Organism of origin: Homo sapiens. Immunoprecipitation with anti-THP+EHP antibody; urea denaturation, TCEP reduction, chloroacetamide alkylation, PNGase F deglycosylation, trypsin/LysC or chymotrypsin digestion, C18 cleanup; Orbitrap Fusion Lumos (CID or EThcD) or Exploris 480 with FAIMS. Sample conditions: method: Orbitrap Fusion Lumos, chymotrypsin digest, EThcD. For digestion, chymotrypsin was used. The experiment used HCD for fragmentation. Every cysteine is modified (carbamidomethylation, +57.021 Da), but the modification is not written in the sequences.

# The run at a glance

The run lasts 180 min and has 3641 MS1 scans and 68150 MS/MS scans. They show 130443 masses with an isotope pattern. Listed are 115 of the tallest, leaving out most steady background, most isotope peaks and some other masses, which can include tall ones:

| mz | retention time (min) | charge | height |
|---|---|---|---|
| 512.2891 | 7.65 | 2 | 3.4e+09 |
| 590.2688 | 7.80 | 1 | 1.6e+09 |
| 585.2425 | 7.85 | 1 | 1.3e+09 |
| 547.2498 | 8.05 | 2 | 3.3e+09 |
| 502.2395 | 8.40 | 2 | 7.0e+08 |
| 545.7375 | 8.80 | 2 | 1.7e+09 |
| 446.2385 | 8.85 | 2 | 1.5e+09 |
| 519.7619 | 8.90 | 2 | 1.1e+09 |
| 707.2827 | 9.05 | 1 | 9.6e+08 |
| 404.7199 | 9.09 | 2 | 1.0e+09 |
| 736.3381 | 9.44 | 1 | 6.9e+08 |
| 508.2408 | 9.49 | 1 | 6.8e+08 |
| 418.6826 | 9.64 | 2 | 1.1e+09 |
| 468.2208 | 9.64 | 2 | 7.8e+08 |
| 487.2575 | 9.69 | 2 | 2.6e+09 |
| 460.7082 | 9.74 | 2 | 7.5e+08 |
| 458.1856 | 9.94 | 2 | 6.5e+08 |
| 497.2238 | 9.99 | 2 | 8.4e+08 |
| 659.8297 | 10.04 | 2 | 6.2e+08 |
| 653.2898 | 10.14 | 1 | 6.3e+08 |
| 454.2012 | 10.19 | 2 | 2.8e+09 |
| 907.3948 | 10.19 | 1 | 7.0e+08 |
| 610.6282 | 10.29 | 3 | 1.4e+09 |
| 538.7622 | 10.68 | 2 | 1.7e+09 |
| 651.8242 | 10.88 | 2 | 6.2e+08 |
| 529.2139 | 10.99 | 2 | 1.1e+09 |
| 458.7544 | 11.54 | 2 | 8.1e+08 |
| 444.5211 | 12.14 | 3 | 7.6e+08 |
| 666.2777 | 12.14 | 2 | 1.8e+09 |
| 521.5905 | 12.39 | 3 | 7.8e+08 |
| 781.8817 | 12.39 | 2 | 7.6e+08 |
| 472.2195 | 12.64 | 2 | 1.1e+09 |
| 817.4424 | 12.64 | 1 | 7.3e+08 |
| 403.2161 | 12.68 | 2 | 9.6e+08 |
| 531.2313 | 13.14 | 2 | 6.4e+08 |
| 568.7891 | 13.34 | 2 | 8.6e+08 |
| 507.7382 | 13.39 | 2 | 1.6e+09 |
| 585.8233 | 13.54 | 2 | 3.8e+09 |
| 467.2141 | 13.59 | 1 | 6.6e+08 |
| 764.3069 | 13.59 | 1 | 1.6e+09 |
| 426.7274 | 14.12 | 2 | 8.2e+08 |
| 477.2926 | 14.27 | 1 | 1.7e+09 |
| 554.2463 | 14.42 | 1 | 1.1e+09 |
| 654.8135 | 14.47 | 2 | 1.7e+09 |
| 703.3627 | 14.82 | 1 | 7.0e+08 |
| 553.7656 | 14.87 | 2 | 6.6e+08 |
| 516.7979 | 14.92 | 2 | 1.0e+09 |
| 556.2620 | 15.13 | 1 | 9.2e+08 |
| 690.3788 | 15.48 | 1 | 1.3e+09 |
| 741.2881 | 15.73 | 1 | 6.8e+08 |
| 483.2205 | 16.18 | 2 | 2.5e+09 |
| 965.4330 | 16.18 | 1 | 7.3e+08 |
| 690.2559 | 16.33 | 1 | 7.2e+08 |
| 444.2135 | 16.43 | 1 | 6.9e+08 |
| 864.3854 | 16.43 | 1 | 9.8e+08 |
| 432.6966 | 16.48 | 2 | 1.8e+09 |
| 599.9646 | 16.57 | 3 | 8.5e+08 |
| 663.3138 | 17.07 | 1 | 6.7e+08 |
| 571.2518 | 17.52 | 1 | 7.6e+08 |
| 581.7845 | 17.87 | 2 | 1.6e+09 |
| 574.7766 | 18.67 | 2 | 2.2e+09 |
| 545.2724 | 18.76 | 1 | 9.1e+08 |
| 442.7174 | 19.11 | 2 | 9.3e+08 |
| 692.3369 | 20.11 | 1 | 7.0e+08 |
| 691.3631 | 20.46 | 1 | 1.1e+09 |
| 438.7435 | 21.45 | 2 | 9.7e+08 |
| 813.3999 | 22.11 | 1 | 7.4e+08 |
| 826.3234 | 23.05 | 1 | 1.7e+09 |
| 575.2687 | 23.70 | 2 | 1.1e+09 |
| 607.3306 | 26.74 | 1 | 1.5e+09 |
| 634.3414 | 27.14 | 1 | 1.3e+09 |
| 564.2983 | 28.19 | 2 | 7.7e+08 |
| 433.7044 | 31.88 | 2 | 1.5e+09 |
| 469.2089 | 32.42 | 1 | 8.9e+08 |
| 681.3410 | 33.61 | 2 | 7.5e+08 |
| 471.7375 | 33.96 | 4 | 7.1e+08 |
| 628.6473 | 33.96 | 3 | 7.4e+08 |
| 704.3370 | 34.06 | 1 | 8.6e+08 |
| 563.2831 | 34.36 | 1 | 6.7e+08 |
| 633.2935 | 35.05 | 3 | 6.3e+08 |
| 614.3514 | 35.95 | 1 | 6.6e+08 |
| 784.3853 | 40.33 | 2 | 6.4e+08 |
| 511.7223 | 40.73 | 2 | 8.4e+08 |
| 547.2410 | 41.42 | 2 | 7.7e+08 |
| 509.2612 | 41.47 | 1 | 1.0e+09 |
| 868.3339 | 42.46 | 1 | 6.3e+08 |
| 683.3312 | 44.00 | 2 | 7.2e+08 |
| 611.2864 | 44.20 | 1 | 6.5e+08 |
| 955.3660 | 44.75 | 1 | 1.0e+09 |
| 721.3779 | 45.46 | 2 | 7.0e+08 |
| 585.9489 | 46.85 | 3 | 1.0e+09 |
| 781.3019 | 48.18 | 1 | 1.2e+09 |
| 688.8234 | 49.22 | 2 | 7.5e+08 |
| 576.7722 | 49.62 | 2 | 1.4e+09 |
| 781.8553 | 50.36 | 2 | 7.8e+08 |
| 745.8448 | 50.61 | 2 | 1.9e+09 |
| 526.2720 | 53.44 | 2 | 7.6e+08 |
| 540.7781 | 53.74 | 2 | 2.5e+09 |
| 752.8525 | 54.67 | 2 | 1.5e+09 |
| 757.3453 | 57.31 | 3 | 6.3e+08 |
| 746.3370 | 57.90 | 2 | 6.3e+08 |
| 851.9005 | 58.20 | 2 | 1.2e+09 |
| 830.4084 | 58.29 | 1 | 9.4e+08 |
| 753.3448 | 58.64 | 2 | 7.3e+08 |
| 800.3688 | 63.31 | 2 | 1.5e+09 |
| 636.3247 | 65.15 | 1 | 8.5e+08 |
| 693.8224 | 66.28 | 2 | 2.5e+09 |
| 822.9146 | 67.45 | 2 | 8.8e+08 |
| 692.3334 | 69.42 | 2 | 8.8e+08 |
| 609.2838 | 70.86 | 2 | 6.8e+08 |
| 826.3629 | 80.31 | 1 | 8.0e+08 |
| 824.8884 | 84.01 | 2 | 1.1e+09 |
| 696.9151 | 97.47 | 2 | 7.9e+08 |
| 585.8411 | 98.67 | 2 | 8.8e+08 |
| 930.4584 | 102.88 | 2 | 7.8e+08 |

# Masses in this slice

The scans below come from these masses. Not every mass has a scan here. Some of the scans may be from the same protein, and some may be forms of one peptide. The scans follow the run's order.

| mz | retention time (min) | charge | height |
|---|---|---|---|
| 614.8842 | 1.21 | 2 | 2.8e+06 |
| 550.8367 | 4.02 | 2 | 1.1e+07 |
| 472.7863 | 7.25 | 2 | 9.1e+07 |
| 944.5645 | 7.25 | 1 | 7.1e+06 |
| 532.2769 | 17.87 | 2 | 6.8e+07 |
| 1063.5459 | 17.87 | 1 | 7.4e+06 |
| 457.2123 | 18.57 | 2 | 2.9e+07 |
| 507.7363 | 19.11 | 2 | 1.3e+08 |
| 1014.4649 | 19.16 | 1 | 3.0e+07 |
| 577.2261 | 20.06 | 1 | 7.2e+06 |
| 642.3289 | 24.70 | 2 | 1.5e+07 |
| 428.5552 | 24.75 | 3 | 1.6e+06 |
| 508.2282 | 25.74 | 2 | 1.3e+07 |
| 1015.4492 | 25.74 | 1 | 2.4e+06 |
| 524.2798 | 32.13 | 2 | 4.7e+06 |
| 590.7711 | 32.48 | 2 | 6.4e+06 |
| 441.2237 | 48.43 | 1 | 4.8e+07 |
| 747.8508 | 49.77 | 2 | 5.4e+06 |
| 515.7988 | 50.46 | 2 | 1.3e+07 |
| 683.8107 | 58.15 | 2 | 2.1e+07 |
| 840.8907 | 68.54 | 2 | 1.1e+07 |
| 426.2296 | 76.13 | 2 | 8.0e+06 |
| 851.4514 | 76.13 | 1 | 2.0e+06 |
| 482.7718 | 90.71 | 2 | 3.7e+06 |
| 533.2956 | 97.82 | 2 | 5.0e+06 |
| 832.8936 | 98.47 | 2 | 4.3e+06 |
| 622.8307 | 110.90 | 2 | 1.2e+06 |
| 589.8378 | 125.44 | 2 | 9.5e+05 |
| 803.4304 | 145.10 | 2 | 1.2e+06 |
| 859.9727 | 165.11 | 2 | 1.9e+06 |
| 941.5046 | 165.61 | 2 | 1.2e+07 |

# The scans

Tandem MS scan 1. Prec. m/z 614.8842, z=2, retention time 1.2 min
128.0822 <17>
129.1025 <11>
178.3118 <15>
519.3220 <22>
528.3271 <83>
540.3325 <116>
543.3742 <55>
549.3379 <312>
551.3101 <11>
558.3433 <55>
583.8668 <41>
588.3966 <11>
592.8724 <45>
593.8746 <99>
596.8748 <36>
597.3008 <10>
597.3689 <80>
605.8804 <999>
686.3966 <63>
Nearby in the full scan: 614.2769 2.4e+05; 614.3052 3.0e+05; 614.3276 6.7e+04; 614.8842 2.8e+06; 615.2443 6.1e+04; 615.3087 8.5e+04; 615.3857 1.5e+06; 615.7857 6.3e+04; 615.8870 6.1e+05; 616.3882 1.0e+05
What each peak is: b9-H2O 2+ at 540.33; y4 at 543.37; b9 2+ at 549.34; p-H2O 2+ at 605.88; b6 at 686.40
Likeliest peptide: KRTGKDRVRL, 60%
From: Pro-epidermal growth factor (EGF, P01133), if the peptide is right

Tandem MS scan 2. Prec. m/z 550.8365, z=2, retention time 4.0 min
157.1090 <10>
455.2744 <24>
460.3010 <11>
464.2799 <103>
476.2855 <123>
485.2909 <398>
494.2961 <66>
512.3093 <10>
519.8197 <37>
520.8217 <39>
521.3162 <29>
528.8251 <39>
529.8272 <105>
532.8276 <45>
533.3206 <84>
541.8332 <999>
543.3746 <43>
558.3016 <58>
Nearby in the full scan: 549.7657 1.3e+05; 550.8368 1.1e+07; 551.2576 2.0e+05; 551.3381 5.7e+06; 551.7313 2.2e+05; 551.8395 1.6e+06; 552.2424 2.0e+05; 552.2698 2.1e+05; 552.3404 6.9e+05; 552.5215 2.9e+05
What each peak is: y8-NH3 2+ at 464.28; b8-H2O 2+ at 476.29; b8 2+ at 485.29; p-H2O 2+ at 541.83; y4 at 543.37; b5 at 558.30
Likeliest peptide: RTGKDRVRL, 70%
From: Pro-epidermal growth factor (EGF, P01133), if the peptide is right

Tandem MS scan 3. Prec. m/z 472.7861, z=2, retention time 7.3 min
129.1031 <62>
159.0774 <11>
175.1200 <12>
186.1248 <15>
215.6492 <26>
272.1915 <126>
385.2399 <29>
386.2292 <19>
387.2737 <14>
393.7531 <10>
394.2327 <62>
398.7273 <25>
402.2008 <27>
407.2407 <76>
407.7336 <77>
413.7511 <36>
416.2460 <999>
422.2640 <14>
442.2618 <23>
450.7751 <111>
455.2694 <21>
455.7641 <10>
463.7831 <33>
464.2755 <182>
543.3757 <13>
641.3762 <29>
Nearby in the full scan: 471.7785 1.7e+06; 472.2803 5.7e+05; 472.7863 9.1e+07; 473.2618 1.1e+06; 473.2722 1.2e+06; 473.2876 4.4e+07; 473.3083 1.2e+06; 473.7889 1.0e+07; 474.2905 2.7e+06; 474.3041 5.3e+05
What each peak is: b2 at 159.08; y4 2+ at 272.19; y6-NH3 2+ at 385.24; y3 at 387.27; y6 2+ at 393.75; b7-NH3 2+ at 398.73; b4 at 402.20; b7 2+ at 407.24; y7-NH3 2+ at 413.75; y7 2+ at 422.26; p-H2O 2+ at 463.78; p-NH3 2+ at 464.28; y4 at 543.38; y5-NH3 at 641.38
Likeliest peptide: TGKDRVRL, 99%
From: Pro-epidermal growth factor (EGF, P01133)

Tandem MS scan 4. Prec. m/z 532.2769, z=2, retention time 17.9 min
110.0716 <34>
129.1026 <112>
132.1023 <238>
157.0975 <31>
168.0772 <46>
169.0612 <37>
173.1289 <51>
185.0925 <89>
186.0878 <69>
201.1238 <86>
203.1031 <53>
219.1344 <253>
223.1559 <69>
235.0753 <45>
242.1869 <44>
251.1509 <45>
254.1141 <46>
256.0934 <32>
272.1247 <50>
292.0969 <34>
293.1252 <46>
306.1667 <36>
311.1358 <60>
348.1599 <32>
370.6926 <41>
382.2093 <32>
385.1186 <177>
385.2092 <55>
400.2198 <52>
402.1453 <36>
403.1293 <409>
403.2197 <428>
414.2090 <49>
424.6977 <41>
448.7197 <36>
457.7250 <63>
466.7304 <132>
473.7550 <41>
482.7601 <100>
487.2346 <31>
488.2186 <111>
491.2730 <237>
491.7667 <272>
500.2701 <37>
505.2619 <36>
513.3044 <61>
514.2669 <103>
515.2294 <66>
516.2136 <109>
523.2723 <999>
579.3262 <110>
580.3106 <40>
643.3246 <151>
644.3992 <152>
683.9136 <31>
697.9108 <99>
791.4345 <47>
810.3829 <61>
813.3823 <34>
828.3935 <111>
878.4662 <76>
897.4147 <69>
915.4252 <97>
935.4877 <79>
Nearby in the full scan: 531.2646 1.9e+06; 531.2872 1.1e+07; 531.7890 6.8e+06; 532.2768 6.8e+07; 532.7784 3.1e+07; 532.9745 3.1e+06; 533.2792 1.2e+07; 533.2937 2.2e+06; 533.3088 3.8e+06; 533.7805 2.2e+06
What each peak is: y1 at 132.10; int PS-CO at 157.10; b2-H2O at 168.08; b2-NH3 at 169.06; int PS at 185.09; b2 at 186.09; y2-H2O at 201.12; y2 at 219.13; int SM[Oxidation] at 235.08; int LK at 242.19; int PSS-H2O at 254.11; b3-NH3 at 256.09; int PSS at 272.12; int GSM[Oxidation] at 292.10; y3 at 306.17; int SM[Oxidation]L at 348.16; b7-H2O 2+ at 370.69; y4-H2O at 385.21; int KPSS at 400.22; b4-H2O at 402.15; b4-NH3 at 403.13; y4 at 403.22; b8-H2O 2+ at 414.21; b9-H2O 2+ at 457.73; b9 2+ at 466.73; y5-H2O at 513.30; b5-H2O at 515.23; b5-NH3 at 516.21; p-H2O 2+ at 523.27; b6-H2O at 643.32; y6 at 644.40; y7 at 791.43; b8-NH3 at 828.39; y8 at 878.47; b9-NH3 at 915.43; y9 at 935.49
Likeliest peptide: QGSM[Oxidation]LKPSSL, 99%
From: Pro-epidermal growth factor (EGF, P01133)

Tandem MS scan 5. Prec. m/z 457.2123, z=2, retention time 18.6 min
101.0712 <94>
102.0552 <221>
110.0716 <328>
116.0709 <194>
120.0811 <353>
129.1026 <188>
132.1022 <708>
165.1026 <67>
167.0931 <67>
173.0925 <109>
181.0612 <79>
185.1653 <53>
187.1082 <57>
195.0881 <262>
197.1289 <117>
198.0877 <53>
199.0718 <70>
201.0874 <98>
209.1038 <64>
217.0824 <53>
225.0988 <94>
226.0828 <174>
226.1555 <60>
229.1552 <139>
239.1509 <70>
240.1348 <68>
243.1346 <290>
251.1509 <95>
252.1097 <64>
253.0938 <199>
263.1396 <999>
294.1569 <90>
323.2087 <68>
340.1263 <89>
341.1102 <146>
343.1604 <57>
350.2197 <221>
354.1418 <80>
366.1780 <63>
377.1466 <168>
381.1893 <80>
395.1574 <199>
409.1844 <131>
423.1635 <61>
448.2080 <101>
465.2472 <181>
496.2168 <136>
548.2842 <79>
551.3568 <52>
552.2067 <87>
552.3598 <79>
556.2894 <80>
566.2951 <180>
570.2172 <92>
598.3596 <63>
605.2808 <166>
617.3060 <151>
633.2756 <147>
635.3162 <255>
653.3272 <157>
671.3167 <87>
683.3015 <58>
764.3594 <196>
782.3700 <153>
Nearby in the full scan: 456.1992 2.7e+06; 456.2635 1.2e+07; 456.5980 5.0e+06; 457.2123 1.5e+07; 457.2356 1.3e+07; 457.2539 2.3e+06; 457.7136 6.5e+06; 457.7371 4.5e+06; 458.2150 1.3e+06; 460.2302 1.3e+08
What each peak is: a1 at 101.07; Imm-H at 110.07; Imm-F at 120.08; b2-H2O at 225.10; b2-NH3 at 226.08; y2 at 263.14; int VGH at 294.16; b3-H2O at 340.13; b3-NH3 at 341.11; int DVGH at 409.18; p-H2O 2+ at 448.21; b5-H2O at 496.22; y5 at 556.29; b6-H2O at 633.28; y6 at 671.32
Likeliest peptide: QNDVGHPF, 80%
From: Pro-epidermal growth factor (EGF, P01133), if the peptide is right

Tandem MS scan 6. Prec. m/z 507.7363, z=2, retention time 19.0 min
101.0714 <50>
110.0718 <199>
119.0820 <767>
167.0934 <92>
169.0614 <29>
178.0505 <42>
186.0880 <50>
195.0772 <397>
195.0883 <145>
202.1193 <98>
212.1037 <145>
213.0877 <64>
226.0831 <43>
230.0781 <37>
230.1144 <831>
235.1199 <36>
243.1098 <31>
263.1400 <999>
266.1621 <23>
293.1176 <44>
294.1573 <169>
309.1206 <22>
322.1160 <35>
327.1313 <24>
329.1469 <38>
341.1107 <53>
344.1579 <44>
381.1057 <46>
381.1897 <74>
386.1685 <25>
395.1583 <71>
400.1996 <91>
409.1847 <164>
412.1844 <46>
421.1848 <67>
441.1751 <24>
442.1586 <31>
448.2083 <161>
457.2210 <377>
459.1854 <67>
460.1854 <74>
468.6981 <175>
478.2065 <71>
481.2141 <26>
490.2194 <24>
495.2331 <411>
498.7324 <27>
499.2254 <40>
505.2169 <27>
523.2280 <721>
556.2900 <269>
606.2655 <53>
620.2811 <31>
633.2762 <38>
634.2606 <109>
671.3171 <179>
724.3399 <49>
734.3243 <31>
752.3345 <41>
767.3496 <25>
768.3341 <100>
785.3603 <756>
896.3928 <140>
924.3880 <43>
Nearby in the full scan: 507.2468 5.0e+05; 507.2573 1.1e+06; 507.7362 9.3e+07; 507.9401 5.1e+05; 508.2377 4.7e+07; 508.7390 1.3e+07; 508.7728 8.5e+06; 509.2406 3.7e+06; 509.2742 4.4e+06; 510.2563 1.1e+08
What each peak is: Imm-Q at 101.07; Imm-H at 110.07; int GH-CO at 167.09; int GH at 195.09; a2 at 202.12; b2-H2O at 212.10; b2-NH3 at 213.09; int ND at 230.08; b2 at 230.11; int HP at 235.12; int QN at 243.11; y2 at 263.14; int VGH at 294.16; b3-NH3 at 327.13; int NDV at 329.15; b3 at 344.16; int NDVG at 386.17; y3 at 400.20; int DVGH at 409.18; b4-H2O at 441.18; b4-NH3 at 442.16; y8-H2O 2+ at 448.21; y4 at 457.22; b4 at 459.19; p-H2O 2+ at 498.73; p-NH3 2+ at 499.23; y5 at 556.29; y6 at 671.32; a7 at 724.34; b7-H2O at 734.32; b7 at 752.33; y7-H2O at 767.35; y7-NH3 at 768.33; y7 at 785.36; y8-NH3 at 896.39
Likeliest peptide: TQNDVGHPF, 99%
From: Pro-epidermal growth factor (EGF, P01133)

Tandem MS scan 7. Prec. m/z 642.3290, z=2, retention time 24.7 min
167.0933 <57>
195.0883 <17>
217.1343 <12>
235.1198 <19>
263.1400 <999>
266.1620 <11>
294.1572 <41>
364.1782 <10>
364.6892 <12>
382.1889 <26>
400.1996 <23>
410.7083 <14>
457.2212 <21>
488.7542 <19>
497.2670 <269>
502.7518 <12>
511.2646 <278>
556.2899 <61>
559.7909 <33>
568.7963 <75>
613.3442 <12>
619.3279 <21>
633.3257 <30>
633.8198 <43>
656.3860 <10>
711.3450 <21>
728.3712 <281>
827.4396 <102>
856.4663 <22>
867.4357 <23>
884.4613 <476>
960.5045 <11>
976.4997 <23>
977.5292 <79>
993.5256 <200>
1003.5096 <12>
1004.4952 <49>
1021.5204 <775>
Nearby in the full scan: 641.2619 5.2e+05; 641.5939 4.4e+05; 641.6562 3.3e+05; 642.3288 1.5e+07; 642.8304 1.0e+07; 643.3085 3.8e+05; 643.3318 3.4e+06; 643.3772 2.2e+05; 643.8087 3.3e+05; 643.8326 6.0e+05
Compared with scan 6, this peptide measures about 269.19 Da heavier. Recurring here: scan 6's y2, y3, y4 and y5. Moved by the same mass: that scan's b3 to 613.34 (b5 here), b4 to 728.37 (b6 here), b7 to 1021.52 (b9 here).
What each peak is: int GH-CO at 167.09; int GH at 195.09; int HP at 235.12; y2 at 263.14; int VGH at 294.16; b6 2+ at 364.69; y3-H2O at 382.19; y3 at 400.20; y4 at 457.22; b9-NH3 2+ at 502.75; b9 2+ at 511.26; y5 at 556.29; b10 2+ at 559.79; b5 at 613.34; p-H2O 2+ at 633.33; p-NH3 2+ at 633.82; b6-NH3 at 711.35; b6 at 728.37; b7 at 827.44; a8 at 856.47; b8-NH3 at 867.44; b8 at 884.46; a9 at 993.53; b9-H2O at 1003.51; b9-NH3 at 1004.50; b9 at 1021.52
Likeliest peptide: RLTQNDVGHPF, 99%
From: Pro-epidermal growth factor (EGF, P01133)

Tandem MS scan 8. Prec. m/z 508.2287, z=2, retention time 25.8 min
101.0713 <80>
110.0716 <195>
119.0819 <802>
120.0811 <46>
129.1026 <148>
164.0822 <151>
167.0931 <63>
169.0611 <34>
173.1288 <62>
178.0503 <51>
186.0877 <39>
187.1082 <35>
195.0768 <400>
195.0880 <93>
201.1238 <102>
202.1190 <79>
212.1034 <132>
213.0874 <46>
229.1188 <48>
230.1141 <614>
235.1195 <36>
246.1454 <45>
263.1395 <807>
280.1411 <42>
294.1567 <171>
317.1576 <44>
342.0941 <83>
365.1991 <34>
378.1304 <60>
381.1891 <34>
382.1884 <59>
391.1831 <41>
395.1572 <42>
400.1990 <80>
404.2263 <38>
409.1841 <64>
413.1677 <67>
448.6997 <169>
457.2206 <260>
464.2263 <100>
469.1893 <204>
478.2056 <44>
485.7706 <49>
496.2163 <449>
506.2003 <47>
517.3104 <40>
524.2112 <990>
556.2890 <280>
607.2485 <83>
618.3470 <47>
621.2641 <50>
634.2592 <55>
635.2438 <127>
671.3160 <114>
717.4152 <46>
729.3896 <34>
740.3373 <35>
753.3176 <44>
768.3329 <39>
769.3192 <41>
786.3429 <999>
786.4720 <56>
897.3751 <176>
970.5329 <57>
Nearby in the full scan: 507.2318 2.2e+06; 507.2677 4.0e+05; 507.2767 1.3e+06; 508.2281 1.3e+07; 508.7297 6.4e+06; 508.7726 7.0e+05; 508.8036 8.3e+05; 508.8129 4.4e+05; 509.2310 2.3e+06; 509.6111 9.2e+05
Compared with scan 6, this peptide measures about 0.98 Da heavier. Shared peaks include that scan's b2, y2, y3, y4, y5 and y6. Moved by the same mass: that scan's b7 to 753.32, y7 to 786.34.
What each peak is: Imm-Q at 101.07; Imm-H at 110.07; Imm-F at 120.08; int GH-CO at 167.09; int GH at 195.09; a2 at 202.12; b2-H2O at 212.10; b2-NH3 at 213.09; b2 at 230.11; int HP at 235.12; y2 at 263.14; int VGH at 294.16; y3-H2O at 382.19; y3 at 400.20; int DVGH at 409.18; y8-H2O 2+ at 448.70; y4 at 457.22; y5 at 556.29; y6 at 671.32; b7 at 753.32; y7-H2O at 768.33; y7-NH3 at 769.32; y7 at 786.34; y8-NH3 at 897.38
Likeliest peptide: TQN[Deamidated]DVGHPF, 99%
From: Pro-epidermal growth factor (EGF, P01133)

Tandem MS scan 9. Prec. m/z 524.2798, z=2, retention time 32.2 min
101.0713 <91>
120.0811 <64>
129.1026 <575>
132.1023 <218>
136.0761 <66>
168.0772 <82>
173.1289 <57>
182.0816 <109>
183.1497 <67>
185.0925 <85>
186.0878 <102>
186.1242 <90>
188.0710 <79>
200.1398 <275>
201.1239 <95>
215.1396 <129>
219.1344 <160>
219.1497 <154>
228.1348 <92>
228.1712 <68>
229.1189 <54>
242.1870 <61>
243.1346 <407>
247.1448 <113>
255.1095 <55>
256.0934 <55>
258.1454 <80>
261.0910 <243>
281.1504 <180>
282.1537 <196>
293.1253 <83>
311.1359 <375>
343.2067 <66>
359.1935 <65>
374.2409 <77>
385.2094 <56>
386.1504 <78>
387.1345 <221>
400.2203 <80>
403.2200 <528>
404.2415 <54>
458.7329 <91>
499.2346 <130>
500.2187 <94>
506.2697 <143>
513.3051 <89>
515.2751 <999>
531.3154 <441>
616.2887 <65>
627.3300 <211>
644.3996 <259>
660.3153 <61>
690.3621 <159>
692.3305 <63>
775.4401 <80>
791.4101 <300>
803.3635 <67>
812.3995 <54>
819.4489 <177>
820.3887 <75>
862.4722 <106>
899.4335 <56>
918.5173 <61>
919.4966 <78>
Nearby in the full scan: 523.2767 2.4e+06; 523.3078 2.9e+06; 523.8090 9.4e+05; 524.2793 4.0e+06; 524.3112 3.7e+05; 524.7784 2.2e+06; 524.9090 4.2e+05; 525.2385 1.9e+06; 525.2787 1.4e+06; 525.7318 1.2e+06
Relative to scan 4, the neutral mass is about 15.99 Da lighter. Recurring here: that scan's b2, y1, y2, y4 and y6. Shifted by that mass, divided by the ion's charge: that scan's b9 2+ to 458.73, y7 to 775.44, y8 to 862.47, y9 to 919.50.
What each peak is: a1 at 101.07; y1 at 132.10; b2-H2O at 168.08; int PS at 185.09; b2 at 186.09; y2-H2O at 201.12; y2 at 219.13; int LK at 242.19; b3-H2O at 255.11; b3-NH3 at 256.09; y4-H2O at 385.21; b4-H2O at 386.15; b4-NH3 at 387.13; int KPSS at 400.22; y4 at 403.22; b9 2+ at 458.73; b5-H2O at 499.23; b5-NH3 at 500.22; y5-H2O at 513.31; p-H2O 2+ at 515.28; y5 at 531.32; b6-H2O at 627.33; y6 at 644.40; y7 at 775.44; b8-NH3 at 812.40; y8 at 862.47; b9-NH3 at 899.43; y9 at 919.50
Likeliest peptide: QGSMLKPSSL, 99%
From: Pro-epidermal growth factor (EGF, P01133)

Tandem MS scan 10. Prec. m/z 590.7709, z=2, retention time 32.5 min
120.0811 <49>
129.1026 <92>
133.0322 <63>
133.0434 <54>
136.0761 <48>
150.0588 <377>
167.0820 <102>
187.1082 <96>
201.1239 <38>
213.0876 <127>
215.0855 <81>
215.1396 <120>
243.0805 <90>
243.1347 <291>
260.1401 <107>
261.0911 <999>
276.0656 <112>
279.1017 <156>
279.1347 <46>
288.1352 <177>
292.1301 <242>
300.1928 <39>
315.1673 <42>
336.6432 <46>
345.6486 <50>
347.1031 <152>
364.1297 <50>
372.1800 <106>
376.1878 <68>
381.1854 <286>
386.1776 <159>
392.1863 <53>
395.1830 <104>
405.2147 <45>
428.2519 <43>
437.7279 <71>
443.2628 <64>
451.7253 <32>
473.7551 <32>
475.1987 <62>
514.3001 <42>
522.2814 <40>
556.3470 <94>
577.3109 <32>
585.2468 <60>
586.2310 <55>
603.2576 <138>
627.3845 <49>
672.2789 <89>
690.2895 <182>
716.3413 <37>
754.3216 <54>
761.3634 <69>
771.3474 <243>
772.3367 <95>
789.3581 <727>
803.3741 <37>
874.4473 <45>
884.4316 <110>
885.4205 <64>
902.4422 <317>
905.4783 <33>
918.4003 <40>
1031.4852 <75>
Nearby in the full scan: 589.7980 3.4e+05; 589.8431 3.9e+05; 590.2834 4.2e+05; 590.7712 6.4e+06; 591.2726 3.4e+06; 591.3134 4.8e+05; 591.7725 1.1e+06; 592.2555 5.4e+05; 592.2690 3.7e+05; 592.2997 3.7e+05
What each peak is: a1 at 133.04; y1 at 150.06; int SV at 187.11; int IE-CO at 215.14; int IE at 243.13; y2-H2O at 261.09; b2 at 276.07; y2 at 279.10; int SVI at 300.19; int DAK at 315.17; b6-H2O 2+ at 336.64; b6 2+ at 345.65; b3 at 347.10; b7-H2O 2+ at 386.18; y3 at 392.19; b7 2+ at 395.18; int QSVI at 428.25; int KQSV at 443.26; b8 2+ at 451.73; b4 at 475.20; b5-H2O at 585.25; b5-NH3 at 586.23; b5 at 603.26; b6-H2O at 672.28; b6 at 690.29; a7 at 761.36; b7-H2O at 771.35; b7-NH3 at 772.34; b7 at 789.36; a8 at 874.45; b8-H2O at 884.43; b8-NH3 at 885.42; b8 at 902.44; y8 at 905.48; b9 at 1031.49
Likeliest peptide: CDAKQSVIEM, 99%
From: Pro-epidermal growth factor (EGF, P01133)

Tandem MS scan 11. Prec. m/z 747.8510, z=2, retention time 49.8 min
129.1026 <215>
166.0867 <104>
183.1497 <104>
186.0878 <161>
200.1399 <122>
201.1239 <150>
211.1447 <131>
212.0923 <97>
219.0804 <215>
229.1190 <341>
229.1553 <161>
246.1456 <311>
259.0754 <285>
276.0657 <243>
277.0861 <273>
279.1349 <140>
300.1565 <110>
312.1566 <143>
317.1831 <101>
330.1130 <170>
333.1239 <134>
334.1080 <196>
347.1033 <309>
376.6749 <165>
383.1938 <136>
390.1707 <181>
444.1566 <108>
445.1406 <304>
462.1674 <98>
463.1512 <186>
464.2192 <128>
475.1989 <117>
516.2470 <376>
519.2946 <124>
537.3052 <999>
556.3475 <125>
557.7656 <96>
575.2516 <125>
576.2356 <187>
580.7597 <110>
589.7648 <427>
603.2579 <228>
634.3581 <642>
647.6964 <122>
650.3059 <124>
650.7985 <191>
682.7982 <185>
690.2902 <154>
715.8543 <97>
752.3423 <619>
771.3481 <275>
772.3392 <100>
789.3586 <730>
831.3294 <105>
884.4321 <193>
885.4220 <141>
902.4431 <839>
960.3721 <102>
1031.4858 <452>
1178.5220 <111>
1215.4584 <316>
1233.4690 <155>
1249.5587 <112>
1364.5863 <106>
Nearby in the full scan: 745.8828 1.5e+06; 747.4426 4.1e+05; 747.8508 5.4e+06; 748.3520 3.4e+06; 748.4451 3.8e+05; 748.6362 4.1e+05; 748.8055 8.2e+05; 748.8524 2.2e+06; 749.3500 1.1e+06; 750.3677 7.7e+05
Against scan 10, the neutral mass is about 314.16 Da heavier. The peaks in common include that scan's b2, b3, b4, b5, b6, b7, b8 and b9. Shifted by that mass: scan 10's y1 to 464.22 (y4 here).
What each peak is: int AN at 186.09; int AK at 200.14; int M[Oxidation]A at 219.08; y2-NH3 at 229.12; y2 at 246.15; int EM[Oxidation]-H2O at 259.08; b2 at 276.07; int EM[Oxidation] at 277.09; y3-NH3 at 300.16; y3 at 317.18; int M[Oxidation]AN at 333.12; b3 at 347.10; int IEM[Oxidation] at 390.17; int EM[Oxidation]AN at 462.17; y4 at 464.22; b4 at 475.20; b9 2+ at 516.25; y5-H2O at 575.25; y5-NH3 at 576.24; b10-H2O 2+ at 580.76; b10 2+ at 589.76; b5 at 603.26; b6 at 690.29; p-CH4SO 2+ at 715.85; b7-H2O at 771.35; b7-NH3 at 772.34; b7 at 789.36; b8-H2O at 884.43; b8-NH3 at 885.42; b8 at 902.44; b9 at 1031.49; b10 at 1178.52; b11 at 1249.56
Likeliest peptide: CDAKQSVIEM[Oxidation]ANL, 99%
From: Pro-epidermal growth factor (EGF, P01133)

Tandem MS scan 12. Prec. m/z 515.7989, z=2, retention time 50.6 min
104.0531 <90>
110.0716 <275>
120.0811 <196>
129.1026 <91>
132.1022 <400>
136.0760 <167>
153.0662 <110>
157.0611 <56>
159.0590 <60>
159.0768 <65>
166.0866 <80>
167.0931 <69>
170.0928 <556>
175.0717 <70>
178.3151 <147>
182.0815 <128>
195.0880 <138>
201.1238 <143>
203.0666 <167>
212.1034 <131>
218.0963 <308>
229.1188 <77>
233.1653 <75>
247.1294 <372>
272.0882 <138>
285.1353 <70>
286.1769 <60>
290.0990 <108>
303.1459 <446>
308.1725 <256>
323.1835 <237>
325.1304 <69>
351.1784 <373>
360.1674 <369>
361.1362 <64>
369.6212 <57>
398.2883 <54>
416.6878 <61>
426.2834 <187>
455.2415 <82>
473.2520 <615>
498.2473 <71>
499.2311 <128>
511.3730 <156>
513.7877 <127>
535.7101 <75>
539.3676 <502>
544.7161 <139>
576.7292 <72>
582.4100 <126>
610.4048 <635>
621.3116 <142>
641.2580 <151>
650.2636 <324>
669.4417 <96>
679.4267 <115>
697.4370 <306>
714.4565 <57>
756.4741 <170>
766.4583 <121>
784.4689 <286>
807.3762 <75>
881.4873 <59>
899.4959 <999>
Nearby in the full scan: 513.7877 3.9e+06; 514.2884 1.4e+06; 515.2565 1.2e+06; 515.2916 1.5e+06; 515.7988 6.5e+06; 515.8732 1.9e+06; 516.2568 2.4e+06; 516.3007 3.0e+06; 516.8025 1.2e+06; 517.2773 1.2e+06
What each peak is: y1 at 132.10; y2-H2O at 229.12; y2 at 247.13; int SSD-H2O at 272.09; int SSD at 290.10; int ASSD at 361.14; a4 at 398.29; b4 at 426.28; a5 at 511.37; b5 at 539.37; a6 at 582.41; b6 at 610.40; a7 at 669.44; b7-H2O at 679.43; b7 at 697.44; a8 at 756.47; b8-H2O at 766.46; b8 at 784.47; b9-H2O at 881.49; b9 at 899.50
Likeliest peptide: GRLVIASSDL, 99%
From: Pro-epidermal growth factor (EGF, P01133)

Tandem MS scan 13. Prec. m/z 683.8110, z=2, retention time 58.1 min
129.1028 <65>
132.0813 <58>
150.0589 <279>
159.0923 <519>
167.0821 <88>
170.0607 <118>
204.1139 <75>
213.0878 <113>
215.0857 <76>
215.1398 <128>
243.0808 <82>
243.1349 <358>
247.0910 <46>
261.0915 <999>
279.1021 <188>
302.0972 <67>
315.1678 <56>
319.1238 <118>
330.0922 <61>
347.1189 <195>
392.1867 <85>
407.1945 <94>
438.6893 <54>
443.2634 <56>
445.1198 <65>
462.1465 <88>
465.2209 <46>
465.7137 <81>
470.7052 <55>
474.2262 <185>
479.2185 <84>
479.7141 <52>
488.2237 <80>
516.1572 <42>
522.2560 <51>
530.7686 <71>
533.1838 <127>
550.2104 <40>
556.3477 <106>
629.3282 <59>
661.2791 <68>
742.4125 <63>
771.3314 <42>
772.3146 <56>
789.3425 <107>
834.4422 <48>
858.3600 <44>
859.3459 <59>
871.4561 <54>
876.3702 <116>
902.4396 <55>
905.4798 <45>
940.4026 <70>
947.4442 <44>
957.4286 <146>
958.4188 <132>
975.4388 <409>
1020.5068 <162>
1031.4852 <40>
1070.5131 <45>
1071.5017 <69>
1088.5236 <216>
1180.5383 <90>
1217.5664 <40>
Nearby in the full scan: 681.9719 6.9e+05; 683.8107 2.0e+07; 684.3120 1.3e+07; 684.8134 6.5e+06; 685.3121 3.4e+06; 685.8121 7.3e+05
Relative to scan 10, the neutral mass is about 186.08 Da heavier. Shared peaks include that scan's y1, y2, y3 and y8. Shifted by that mass: scan 10's b2 to 462.15 (b3 here), b3 to 533.18 (b4 here), b4 to 661.28 (b5 here), b5 to 789.34 (b6 here), b6 to 876.37 (b7 here).
What each peak is: y1 at 150.06; Imm-W at 159.09; int IE-CO at 215.14; int IE at 243.13; y2-H2O at 261.09; y2 at 279.10; int DAK at 315.17; a2 at 319.12; b2 at 347.12; y3 at 392.19; b7 2+ at 438.69; int KQSV at 443.26; b3 at 462.15; b8-H2O 2+ at 479.22; b8-NH3 2+ at 479.71; b8 2+ at 488.22; b4 at 533.18; b5 at 661.28; b6-H2O at 771.33; b6-NH3 at 772.31; b6 at 789.34; y7 at 834.44; b7-H2O at 858.36; b7-NH3 at 859.35; b7 at 876.37; y8 at 905.48; a8 at 947.44; b8-H2O at 957.43; b8-NH3 at 958.42; b8 at 975.44; y9 at 1020.51; b9-H2O at 1070.51; b9-NH3 at 1071.50; b9 at 1088.52; y10 at 1180.54; b10 at 1217.57
Likeliest peptide: WCDAKQSVIEM, 99%
From: Pro-epidermal growth factor (EGF, P01133)

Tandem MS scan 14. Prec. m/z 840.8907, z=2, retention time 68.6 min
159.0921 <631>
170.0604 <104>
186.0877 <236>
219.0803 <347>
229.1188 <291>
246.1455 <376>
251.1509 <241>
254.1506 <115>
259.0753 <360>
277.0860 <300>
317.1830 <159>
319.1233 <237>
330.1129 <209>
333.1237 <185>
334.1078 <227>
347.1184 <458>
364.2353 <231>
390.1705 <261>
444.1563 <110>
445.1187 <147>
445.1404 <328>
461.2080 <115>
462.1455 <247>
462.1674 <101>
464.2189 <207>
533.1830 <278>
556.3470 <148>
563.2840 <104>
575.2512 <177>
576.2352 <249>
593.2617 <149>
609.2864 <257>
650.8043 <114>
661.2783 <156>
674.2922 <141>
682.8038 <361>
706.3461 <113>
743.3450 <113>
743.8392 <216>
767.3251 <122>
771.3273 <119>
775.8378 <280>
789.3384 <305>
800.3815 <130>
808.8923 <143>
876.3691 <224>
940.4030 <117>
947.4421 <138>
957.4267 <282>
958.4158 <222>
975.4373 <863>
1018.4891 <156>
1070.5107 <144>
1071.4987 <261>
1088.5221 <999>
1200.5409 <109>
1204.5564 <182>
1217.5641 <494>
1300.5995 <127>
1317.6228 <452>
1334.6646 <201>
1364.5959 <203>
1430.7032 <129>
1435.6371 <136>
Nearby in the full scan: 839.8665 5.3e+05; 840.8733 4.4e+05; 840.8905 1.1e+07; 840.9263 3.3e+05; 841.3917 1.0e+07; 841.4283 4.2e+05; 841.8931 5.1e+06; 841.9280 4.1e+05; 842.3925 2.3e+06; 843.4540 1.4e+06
Against scan 11, this peptide measures about 186.08 Da heavier. Recurring here: that scan's y2, y3 and y4. Moved by the same mass: that scan's b2 to 462.15 (b3 here), b3 to 533.18 (b4 here), b4 to 661.28 (b5 here), b5 to 789.34 (b6 here), b6 to 876.37 (b7 here).
What each peak is: Imm-W at 159.09; int AN at 186.09; int M[Oxidation]A at 219.08; y2-NH3 at 229.12; y2 at 246.15; int EM[Oxidation]-H2O at 259.08; int EM[Oxidation] at 277.09; y3 at 317.18; a2 at 319.12; int M[Oxidation]AN at 333.12; b2 at 347.12; int IEM[Oxidation] at 390.17; int IEM[Oxidation]A at 461.21; b3 at 462.15; int EM[Oxidation]AN at 462.17; y4 at 464.22; b4 at 533.18; y5-H2O at 575.25; y5-NH3 at 576.24; y5 at 593.26; b10 2+ at 609.29; b5 at 661.28; b11-NH3 2+ at 674.29; b11 2+ at 682.80; y6 at 706.35; b6-H2O at 771.33; b6 at 789.34; p-CH4SO 2+ at 808.89; b7 at 876.37; a8 at 947.44; b8-H2O at 957.43; b8-NH3 at 958.42; b8 at 975.44; b9-H2O at 1070.51; b9-NH3 at 1071.50; b9 at 1088.52; b10-NH3 at 1200.54; b10 at 1217.56; b11-CH4SO at 1300.60; y12 at 1334.66; b11 at 1364.60; y13-CH4SO at 1430.70; b12 at 1435.64
Likeliest peptide: WCDAKQSVIEM[Oxidation]ANL, 99%
From: Pro-epidermal growth factor (EGF, P01133)

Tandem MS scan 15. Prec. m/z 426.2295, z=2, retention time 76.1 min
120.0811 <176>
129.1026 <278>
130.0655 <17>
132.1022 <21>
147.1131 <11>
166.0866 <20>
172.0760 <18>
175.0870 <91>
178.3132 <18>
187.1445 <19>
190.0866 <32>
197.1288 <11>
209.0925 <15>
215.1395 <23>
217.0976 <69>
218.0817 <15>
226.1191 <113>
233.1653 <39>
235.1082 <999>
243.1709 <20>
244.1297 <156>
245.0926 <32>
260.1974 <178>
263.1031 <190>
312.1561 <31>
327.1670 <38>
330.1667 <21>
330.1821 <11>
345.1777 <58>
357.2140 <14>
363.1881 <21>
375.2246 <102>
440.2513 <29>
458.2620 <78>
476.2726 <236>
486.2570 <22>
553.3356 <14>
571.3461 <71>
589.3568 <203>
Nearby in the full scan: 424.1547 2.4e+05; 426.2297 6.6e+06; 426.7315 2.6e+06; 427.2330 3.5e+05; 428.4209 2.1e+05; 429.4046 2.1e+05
What each peak is: Imm-F at 120.08; y1 at 132.10; int LT-CO at 187.14; int LT-H2O at 197.13; int LT at 215.14; a2 at 235.11; y2-NH3 at 243.17; int DK at 244.13; b2-H2O at 245.09; y2 at 260.20; b2 at 263.10; int LTD-H2O at 312.16; int TDK-H2O at 327.17; int LTD at 330.17; int TDK at 345.18; y3-H2O at 357.21; y3 at 375.22; y4-H2O at 458.26; y4 at 476.27; y5-H2O at 571.35; y5 at 589.36
Likeliest peptide: DFLTDKL, 99%
From: Pro-epidermal growth factor (EGF, P01133)

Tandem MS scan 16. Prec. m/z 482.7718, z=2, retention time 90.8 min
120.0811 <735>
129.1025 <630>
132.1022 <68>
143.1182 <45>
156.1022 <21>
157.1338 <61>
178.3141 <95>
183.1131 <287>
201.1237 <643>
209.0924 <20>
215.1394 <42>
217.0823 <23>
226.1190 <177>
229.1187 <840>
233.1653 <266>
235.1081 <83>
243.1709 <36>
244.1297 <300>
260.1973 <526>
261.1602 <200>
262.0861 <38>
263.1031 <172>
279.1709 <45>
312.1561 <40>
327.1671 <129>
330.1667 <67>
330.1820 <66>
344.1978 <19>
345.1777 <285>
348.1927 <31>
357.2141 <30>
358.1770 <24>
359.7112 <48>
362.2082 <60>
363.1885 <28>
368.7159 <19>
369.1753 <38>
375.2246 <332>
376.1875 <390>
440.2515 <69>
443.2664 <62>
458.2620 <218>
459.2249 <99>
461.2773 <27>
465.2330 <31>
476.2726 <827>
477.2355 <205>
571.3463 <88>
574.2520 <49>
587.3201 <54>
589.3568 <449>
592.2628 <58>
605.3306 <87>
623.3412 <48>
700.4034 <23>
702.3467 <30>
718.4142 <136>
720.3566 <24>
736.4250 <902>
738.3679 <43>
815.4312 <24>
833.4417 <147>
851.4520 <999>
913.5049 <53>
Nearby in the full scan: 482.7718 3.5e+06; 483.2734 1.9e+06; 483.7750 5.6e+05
Compared with scan 15, the neutral mass is about 113.08 Da heavier. The peaks in common include scan 15's y1, y2, y3, y4 and y5. Shifted by that mass: that scan's b2 to 376.19 (b3 here).
What each peak is: Imm-F at 120.08; y1 at 132.10; a2 at 201.12; int LT at 215.14; int TD at 217.08; b2 at 229.12; int FL-CO at 233.17; int DF-CO at 235.11; y2-NH3 at 243.17; int DK at 244.13; y2 at 260.20; int FL at 261.16; int DF at 263.10; int LTD-H2O at 312.16; int TDK-H2O at 327.17; int LTD at 330.17; int FLT-H2O at 344.20; int TDK at 345.18; a3 at 348.19; y3-H2O at 357.21; b3-H2O at 358.18; y6-H2O 2+ at 359.71; int FLT at 362.21; y6 2+ at 368.72; y3 at 375.22; b3 at 376.19; y4-H2O at 458.26; y4 at 476.27; int DFLT at 477.24; y5-H2O at 571.35; y5 at 589.36; y6-H2O at 718.41; y6 at 736.43; b7-H2O at 815.43; b7 at 833.44; y7 at 851.45
Likeliest peptide: IDFLTDKL, 99%
From: Pro-epidermal growth factor (EGF, P01133)

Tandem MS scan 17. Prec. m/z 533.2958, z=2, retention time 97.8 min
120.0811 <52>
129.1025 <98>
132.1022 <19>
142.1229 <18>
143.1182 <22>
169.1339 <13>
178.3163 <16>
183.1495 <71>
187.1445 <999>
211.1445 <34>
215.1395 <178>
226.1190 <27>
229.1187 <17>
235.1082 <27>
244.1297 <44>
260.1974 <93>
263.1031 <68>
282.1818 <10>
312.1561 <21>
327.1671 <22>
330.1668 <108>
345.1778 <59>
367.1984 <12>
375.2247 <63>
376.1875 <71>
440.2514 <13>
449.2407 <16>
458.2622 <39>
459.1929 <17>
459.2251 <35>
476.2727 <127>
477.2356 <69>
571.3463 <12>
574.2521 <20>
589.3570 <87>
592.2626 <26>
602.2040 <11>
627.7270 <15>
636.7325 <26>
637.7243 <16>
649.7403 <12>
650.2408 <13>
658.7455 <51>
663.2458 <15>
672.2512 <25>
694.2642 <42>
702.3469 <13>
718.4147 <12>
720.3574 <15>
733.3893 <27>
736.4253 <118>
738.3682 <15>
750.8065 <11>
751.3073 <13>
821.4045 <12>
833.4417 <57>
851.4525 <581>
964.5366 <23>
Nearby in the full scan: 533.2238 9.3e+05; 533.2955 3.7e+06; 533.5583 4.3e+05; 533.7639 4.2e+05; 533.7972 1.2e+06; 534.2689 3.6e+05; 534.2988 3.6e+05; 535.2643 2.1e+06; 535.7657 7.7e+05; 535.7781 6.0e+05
Relative to scan 16, the neutral mass is about 101.05 Da heavier. Recurring here: scan 16's y1, y2, y3, y4, y5, y6 and y7. Moved by the same mass: scan 16's b2 to 330.17 (b3 here), b3 to 477.24 (b4 here).
What each peak is: Imm-F at 120.08; y1 at 132.10; a2 at 187.14; b2 at 215.14; int ID at 229.12; int DF-CO at 235.11; int DK at 244.13; y2 at 260.20; int DF at 263.10; b3-H2O at 312.16; int TDK-H2O at 327.17; b3 at 330.17; int TDK at 345.18; y3 at 375.22; int IDF at 376.19; a4 at 449.24; y4-H2O at 458.26; b4-H2O at 459.23; y4 at 476.27; b4 at 477.24; y5-H2O at 571.35; y5 at 589.36; y6-H2O at 718.41; y6 at 736.43; y7-H2O at 833.44; y7 at 851.45; y8 at 964.54
Likeliest peptide: TIDFLTDKL, 99%
From: Pro-epidermal growth factor (EGF, P01133)

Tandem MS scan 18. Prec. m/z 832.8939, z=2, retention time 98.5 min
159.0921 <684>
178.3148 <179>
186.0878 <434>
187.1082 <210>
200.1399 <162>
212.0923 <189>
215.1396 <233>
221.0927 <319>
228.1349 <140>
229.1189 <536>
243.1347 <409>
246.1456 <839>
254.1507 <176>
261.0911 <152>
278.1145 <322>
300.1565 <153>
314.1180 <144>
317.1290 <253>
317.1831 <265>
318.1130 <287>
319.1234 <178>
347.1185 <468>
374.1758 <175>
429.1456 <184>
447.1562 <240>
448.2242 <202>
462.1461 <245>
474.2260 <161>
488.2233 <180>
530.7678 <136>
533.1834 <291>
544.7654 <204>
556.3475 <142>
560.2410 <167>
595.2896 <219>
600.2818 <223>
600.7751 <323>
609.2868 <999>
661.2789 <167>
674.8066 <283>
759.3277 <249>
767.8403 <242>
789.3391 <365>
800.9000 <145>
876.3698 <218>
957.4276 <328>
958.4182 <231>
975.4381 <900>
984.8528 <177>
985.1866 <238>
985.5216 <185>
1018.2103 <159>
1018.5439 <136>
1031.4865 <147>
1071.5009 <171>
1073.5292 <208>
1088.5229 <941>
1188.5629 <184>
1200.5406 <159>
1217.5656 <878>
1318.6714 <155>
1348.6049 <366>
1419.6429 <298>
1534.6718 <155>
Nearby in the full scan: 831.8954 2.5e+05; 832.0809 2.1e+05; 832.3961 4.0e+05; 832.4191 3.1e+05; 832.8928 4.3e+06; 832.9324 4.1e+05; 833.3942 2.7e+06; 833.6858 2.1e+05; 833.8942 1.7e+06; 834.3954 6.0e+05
Compared with scan 14, this peptide measures about 15.99 Da lighter. The peaks in common include that scan's b6, b7, b8, b9, b10, b10 2+, y2 and y3. Shifted by that mass, divided by the ion's charge: that scan's b11 to 1348.60, b11 2+ to 674.81, b12 to 1419.64, y4 to 448.22, y12 to 1318.67.
What each peak is: Imm-W at 159.09; int AN at 186.09; int SV at 187.11; int AK at 200.14; int IE-CO at 215.14; y2-H2O at 228.13; y2-NH3 at 229.12; int IE at 243.13; y2 at 246.15; int EM at 261.09; y3-NH3 at 300.16; int MAN at 317.13; y3 at 317.18; a2 at 319.12; b2 at 347.12; int IEM at 374.18; y4 at 448.22; b3 at 462.15; b8 2+ at 488.22; b4 at 533.18; b9 2+ at 544.77; y5-NH3 at 560.24; b10-H2O 2+ at 600.28; b10-NH3 2+ at 600.78; b10 2+ at 609.29; b5 at 661.28; b11 2+ at 674.81; b6 at 789.34; b7 at 876.37; b8-H2O at 957.43; b8-NH3 at 958.42; b8 at 975.44; b9-NH3 at 1071.50; b9 at 1088.52; b10-NH3 at 1200.54; b10 at 1217.57; y12 at 1318.67; b11 at 1348.60; b12 at 1419.64
Likeliest peptide: WCDAKQSVIEMANL, 99%
From: Pro-epidermal growth factor (EGF, P01133)

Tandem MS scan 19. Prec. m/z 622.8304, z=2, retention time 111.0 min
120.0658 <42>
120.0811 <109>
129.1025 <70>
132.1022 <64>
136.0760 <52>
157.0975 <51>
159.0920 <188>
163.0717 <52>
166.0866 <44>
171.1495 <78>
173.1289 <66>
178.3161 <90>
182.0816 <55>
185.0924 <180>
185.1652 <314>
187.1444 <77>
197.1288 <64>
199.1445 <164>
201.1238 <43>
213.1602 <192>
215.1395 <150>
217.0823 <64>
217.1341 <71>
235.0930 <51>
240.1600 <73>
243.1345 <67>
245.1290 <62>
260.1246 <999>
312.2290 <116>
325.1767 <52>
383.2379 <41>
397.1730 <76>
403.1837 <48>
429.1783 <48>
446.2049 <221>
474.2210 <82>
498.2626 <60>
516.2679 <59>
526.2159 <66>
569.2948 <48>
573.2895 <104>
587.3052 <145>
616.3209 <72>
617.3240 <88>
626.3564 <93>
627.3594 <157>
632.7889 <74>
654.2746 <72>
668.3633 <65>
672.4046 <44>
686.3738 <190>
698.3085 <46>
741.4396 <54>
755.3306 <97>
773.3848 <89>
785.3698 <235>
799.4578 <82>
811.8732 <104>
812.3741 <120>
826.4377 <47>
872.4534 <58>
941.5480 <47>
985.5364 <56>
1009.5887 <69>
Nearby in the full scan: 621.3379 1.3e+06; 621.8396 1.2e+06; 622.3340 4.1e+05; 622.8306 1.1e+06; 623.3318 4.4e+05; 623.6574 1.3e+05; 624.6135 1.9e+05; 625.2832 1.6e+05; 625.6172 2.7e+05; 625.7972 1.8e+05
What each peak is: Imm-W at 159.09; y2 at 163.07; a2 at 185.17; b2 at 213.16; y3 at 260.12; int SSDL at 403.18; y4 at 446.20; b6 at 573.29; b7-H2O at 668.36; b7 at 686.37; b8 at 799.46; b9 at 985.54
Likeliest peptide: VIASSDLIWPSG, 99%
From: Pro-epidermal growth factor (EGF, P01133)

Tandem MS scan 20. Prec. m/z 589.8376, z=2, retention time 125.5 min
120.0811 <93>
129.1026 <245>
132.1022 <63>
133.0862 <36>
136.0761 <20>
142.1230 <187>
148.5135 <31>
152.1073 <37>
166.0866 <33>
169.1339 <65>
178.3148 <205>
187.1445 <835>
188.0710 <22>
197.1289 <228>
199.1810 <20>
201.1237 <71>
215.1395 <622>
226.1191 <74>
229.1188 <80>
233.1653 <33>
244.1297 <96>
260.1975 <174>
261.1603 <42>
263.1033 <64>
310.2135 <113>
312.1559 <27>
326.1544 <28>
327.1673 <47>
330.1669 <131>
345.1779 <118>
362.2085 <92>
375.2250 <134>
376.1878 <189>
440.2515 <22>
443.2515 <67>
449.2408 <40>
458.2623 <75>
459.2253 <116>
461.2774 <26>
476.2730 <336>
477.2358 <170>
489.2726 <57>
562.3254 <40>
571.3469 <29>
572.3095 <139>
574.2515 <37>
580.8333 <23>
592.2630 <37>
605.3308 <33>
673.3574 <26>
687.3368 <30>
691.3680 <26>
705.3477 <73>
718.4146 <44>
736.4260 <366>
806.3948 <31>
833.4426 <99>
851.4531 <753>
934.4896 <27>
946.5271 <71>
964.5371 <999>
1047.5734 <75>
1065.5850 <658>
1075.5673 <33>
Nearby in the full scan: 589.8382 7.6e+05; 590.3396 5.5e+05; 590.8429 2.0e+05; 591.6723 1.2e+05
Compared with scan 17, the neutral mass is about 113.08 Da heavier. The peaks in common include scan 17's y1, y2, y3, y4, y6, y7 and y8. Moved by the same mass: that scan's b3 to 443.25 (b4 here).
What each peak is: Imm-F at 120.08; y1 at 132.10; a2 at 187.14; b2-H2O at 197.13; int ID-CO at 201.12; b2 at 215.14; int ID at 229.12; int FL-CO at 233.17; int DK at 244.13; y2 at 260.20; int FL at 261.16; int DF at 263.10; b3-H2O at 310.21; int TID-H2O at 312.16; int TDK-H2O at 327.17; int TID at 330.17; int TDK at 345.18; int FLT at 362.21; y3 at 375.23; int IDF at 376.19; b4 at 443.25; y4-H2O at 458.26; y4 at 476.27; int TIDF at 477.24; int IDFL at 489.27; y5-H2O at 571.35; b5-H2O at 572.31; p-H2O 2+ at 580.83; y6-H2O at 718.41; y6 at 736.43; y7-H2O at 833.44; y7 at 851.45; y8-H2O at 946.53; y8 at 964.54; b9 at 1047.57; y9 at 1065.59
Likeliest peptide: ITIDFLTDKL, 99%
From: Pro-epidermal growth factor (EGF, P01133)

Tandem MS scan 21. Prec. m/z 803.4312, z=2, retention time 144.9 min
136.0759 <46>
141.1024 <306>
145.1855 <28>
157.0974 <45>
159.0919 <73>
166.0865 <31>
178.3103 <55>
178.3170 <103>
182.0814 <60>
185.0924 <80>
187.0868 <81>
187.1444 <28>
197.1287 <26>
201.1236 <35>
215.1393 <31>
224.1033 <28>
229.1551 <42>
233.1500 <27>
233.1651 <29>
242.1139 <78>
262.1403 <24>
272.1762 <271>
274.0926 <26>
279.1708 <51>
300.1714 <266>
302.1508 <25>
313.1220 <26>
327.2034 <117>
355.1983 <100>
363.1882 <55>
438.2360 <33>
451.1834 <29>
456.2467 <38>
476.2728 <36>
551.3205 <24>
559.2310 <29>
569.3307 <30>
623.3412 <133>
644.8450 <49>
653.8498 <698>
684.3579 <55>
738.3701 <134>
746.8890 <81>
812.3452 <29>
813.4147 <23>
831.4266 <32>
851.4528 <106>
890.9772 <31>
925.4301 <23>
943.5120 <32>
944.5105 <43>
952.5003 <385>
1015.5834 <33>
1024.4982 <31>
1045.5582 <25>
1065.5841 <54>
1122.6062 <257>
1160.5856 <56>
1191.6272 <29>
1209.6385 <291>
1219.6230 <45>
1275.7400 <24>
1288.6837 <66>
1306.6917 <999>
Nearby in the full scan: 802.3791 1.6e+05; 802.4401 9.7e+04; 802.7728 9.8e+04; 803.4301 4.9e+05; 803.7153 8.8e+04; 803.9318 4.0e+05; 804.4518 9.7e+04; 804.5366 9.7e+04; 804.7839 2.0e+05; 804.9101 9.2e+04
What each peak is: int PS-CO at 157.10; Imm-W at 159.09; int PS at 185.09; int IT-CO at 187.14; int IT-H2O at 197.13; int IT at 215.14; int PSG-H2O at 224.10; int PSG at 242.11; y2 at 262.14; a2 at 272.18; b2 at 300.17; int PSGI at 355.20; y3 at 363.19; int PSGIT at 456.25; y4 at 476.27; int PSGITI at 569.33; y5 at 623.34; y12-H2O 2+ at 644.85; y12 2+ at 653.85; y6 at 738.37; y13 2+ at 746.89; y7 at 851.45; y8 at 952.50; y9 at 1065.58; y10 at 1122.61; y11-H2O at 1191.63; y11 at 1209.64; y12-H2O at 1288.68; y12 at 1306.69
Likeliest peptide: IWPSGITIDFLTDK, 99%
From: Pro-epidermal growth factor (EGF, P01133)

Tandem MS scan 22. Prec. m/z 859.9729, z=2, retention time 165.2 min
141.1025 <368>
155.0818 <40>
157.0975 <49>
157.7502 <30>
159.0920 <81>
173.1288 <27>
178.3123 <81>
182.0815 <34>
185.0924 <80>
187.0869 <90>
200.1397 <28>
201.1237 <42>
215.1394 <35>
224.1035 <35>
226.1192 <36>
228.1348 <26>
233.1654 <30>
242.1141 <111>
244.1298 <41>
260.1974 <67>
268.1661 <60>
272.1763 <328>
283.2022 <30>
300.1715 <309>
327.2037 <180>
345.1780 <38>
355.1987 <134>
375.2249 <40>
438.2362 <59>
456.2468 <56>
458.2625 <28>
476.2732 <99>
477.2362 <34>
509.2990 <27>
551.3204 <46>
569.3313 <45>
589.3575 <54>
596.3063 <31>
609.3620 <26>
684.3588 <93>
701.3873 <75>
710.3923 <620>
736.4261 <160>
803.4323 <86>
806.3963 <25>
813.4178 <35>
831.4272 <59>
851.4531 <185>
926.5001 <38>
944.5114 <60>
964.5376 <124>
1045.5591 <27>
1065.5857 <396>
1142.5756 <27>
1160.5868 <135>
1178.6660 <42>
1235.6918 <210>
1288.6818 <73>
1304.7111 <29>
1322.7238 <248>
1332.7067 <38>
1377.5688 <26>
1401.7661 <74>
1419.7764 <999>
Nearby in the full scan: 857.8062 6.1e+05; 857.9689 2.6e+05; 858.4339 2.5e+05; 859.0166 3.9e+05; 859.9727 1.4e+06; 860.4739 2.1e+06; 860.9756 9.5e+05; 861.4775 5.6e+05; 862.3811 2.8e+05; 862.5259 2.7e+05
Compared with scan 21, the neutral mass is about 113.08 Da heavier. The peaks in common include that scan's b2. Shifted by that mass: scan 21's y2 to 375.22 (y3 here), y3 to 476.27 (y4 here), y4 to 589.36 (y5 here), y5 to 736.43 (y6 here), y6 to 851.45 (y7 here).
What each peak is: int PS-CO at 157.10; Imm-W at 159.09; int PS at 185.09; int IT at 215.14; int PSG-H2O at 224.10; int PSG at 242.11; int DK at 244.13; y2 at 260.20; a2 at 272.18; b2 at 300.17; int TDK at 345.18; int PSGI at 355.20; y3 at 375.22; int PSGIT at 456.25; y4-H2O at 458.26; y4 at 476.27; int TIDF at 477.24; int PSGITI at 569.33; y5 at 589.36; y13-H2O 2+ at 701.39; y13 2+ at 710.39; y6 at 736.43; y14 2+ at 803.43; y7 at 851.45; y8 at 964.54; y9 at 1065.59; y10 at 1178.67; y11 at 1235.69; y12-H2O at 1304.71; y12 at 1322.72; y13-H2O at 1401.77; y13 at 1419.78
Likeliest peptide: IWPSGITIDFLTDKL, 99%
From: Pro-epidermal growth factor (EGF, P01133)

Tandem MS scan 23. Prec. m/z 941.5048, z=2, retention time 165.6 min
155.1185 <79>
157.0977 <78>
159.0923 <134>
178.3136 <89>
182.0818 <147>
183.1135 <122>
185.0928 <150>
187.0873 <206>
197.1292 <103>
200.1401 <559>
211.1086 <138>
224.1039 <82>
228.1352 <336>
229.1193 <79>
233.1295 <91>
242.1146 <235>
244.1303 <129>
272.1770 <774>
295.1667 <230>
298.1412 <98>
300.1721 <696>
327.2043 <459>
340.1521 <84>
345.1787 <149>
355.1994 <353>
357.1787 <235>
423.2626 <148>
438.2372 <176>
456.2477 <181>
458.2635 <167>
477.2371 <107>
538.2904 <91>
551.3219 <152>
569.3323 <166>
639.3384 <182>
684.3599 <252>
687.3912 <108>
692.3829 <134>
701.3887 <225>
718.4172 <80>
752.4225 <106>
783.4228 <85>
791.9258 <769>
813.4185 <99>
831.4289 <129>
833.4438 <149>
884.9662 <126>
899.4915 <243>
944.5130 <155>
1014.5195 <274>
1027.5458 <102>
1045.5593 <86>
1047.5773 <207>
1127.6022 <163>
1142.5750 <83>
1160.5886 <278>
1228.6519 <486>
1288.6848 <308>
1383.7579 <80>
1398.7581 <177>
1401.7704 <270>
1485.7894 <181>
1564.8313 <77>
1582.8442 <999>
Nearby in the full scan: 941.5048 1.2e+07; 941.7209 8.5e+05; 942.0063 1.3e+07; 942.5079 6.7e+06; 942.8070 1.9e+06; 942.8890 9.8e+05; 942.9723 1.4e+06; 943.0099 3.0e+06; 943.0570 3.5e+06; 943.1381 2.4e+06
Against scan 22, this peptide measures about 163.06 Da heavier. Recurring here: that scan's b2. Shifted by that mass: that scan's y2 to 423.26 (y3 here), y3 to 538.29 (y4 here), y4 to 639.34 (y5 here), y5 to 752.42 (y6 here), y6 to 899.49 (y7 here).
What each peak is: int PS-CO at 157.10; Imm-W at 159.09; y1 at 182.08; int PS at 185.09; int PSG-H2O at 224.10; int ID at 229.12; int PSG at 242.11; int DK at 244.13; a2 at 272.18; y2 at 295.17; b2 at 300.17; int TDK at 345.18; int PSGI at 355.20; y3 at 423.26; int PSGIT at 456.25; int LTDK at 458.26; int TIDF at 477.24; y4 at 538.29; int PSGITI at 569.33; y5 at 639.34; y6 at 752.42; y14 2+ at 791.93; y15 2+ at 884.97; y7 at 899.49; y8 at 1014.52; y9 at 1127.60; y10 at 1228.65; y12 at 1398.76; y13 at 1485.79; y14-H2O at 1564.83; y14 at 1582.84
Likeliest peptide: IWPSGITIDFLTDKLY, 99%
From: Pro-epidermal growth factor (EGF, P01133)

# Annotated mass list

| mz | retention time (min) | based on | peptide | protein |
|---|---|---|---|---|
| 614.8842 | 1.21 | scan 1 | KRTGKDRVRL (uncertain) | EGF, if the peptide is right |
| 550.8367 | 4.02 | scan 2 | RTGKDRVRL (uncertain) | EGF, if the peptide is right |
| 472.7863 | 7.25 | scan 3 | TGKDRVRL | EGF |
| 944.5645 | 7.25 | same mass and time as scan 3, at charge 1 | TGKDRVRL | EGF |
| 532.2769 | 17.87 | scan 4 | QGSM[Oxidation]LKPSSL | EGF |
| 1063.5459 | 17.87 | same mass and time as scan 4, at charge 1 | QGSM[Oxidation]LKPSSL | EGF |
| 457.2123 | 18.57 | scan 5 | QNDVGHPF (uncertain) | EGF, if the peptide is right |
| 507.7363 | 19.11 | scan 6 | TQNDVGHPF | EGF |
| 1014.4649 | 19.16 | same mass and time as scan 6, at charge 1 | TQNDVGHPF | EGF |
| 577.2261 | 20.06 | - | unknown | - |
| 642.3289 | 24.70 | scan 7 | RLTQNDVGHPF | EGF |
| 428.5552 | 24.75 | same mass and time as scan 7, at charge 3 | RLTQNDVGHPF | EGF |
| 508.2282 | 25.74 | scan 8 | TQN[Deamidated]DVGHPF | EGF |
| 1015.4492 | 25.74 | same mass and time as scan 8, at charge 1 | TQN[Deamidated]DVGHPF | EGF |
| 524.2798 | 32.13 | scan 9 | QGSMLKPSSL | EGF |
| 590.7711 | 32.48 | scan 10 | CDAKQSVIEM | EGF |
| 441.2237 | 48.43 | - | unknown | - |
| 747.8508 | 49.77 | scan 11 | CDAKQSVIEM[Oxidation]ANL | EGF |
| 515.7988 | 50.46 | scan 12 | GRLVIASSDL | EGF |
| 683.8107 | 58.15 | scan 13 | WCDAKQSVIEM | EGF |
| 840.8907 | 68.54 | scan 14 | WCDAKQSVIEM[Oxidation]ANL | EGF |
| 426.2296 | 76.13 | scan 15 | DFLTDKL | EGF |
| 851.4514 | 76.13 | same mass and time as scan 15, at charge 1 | DFLTDKL | EGF |
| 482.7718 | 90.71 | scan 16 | IDFLTDKL | EGF |
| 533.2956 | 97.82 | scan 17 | TIDFLTDKL | EGF |
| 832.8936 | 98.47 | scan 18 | WCDAKQSVIEMANL | EGF |
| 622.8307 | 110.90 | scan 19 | VIASSDLIWPSG | EGF |
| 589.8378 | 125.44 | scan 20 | ITIDFLTDKL | EGF |
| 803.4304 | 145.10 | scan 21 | IWPSGITIDFLTDK | EGF |
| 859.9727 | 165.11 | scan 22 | IWPSGITIDFLTDKL | EGF |
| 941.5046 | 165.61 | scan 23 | IWPSGITIDFLTDKLY | EGF |

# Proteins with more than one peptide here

- Scans 3, 4, 6, 7, 8, 9, 10, 11, 12, 13, 14, 15, 16, 17, 18, 19, 20, 21, 22 and 23: 17 peptides of Pro-epidermal growth factor (EGF, P01133). These scans cover residues 632-671, 678-688 and 714-731 of its 1207 residues. Scans 1, 2 and 5 may belong here too.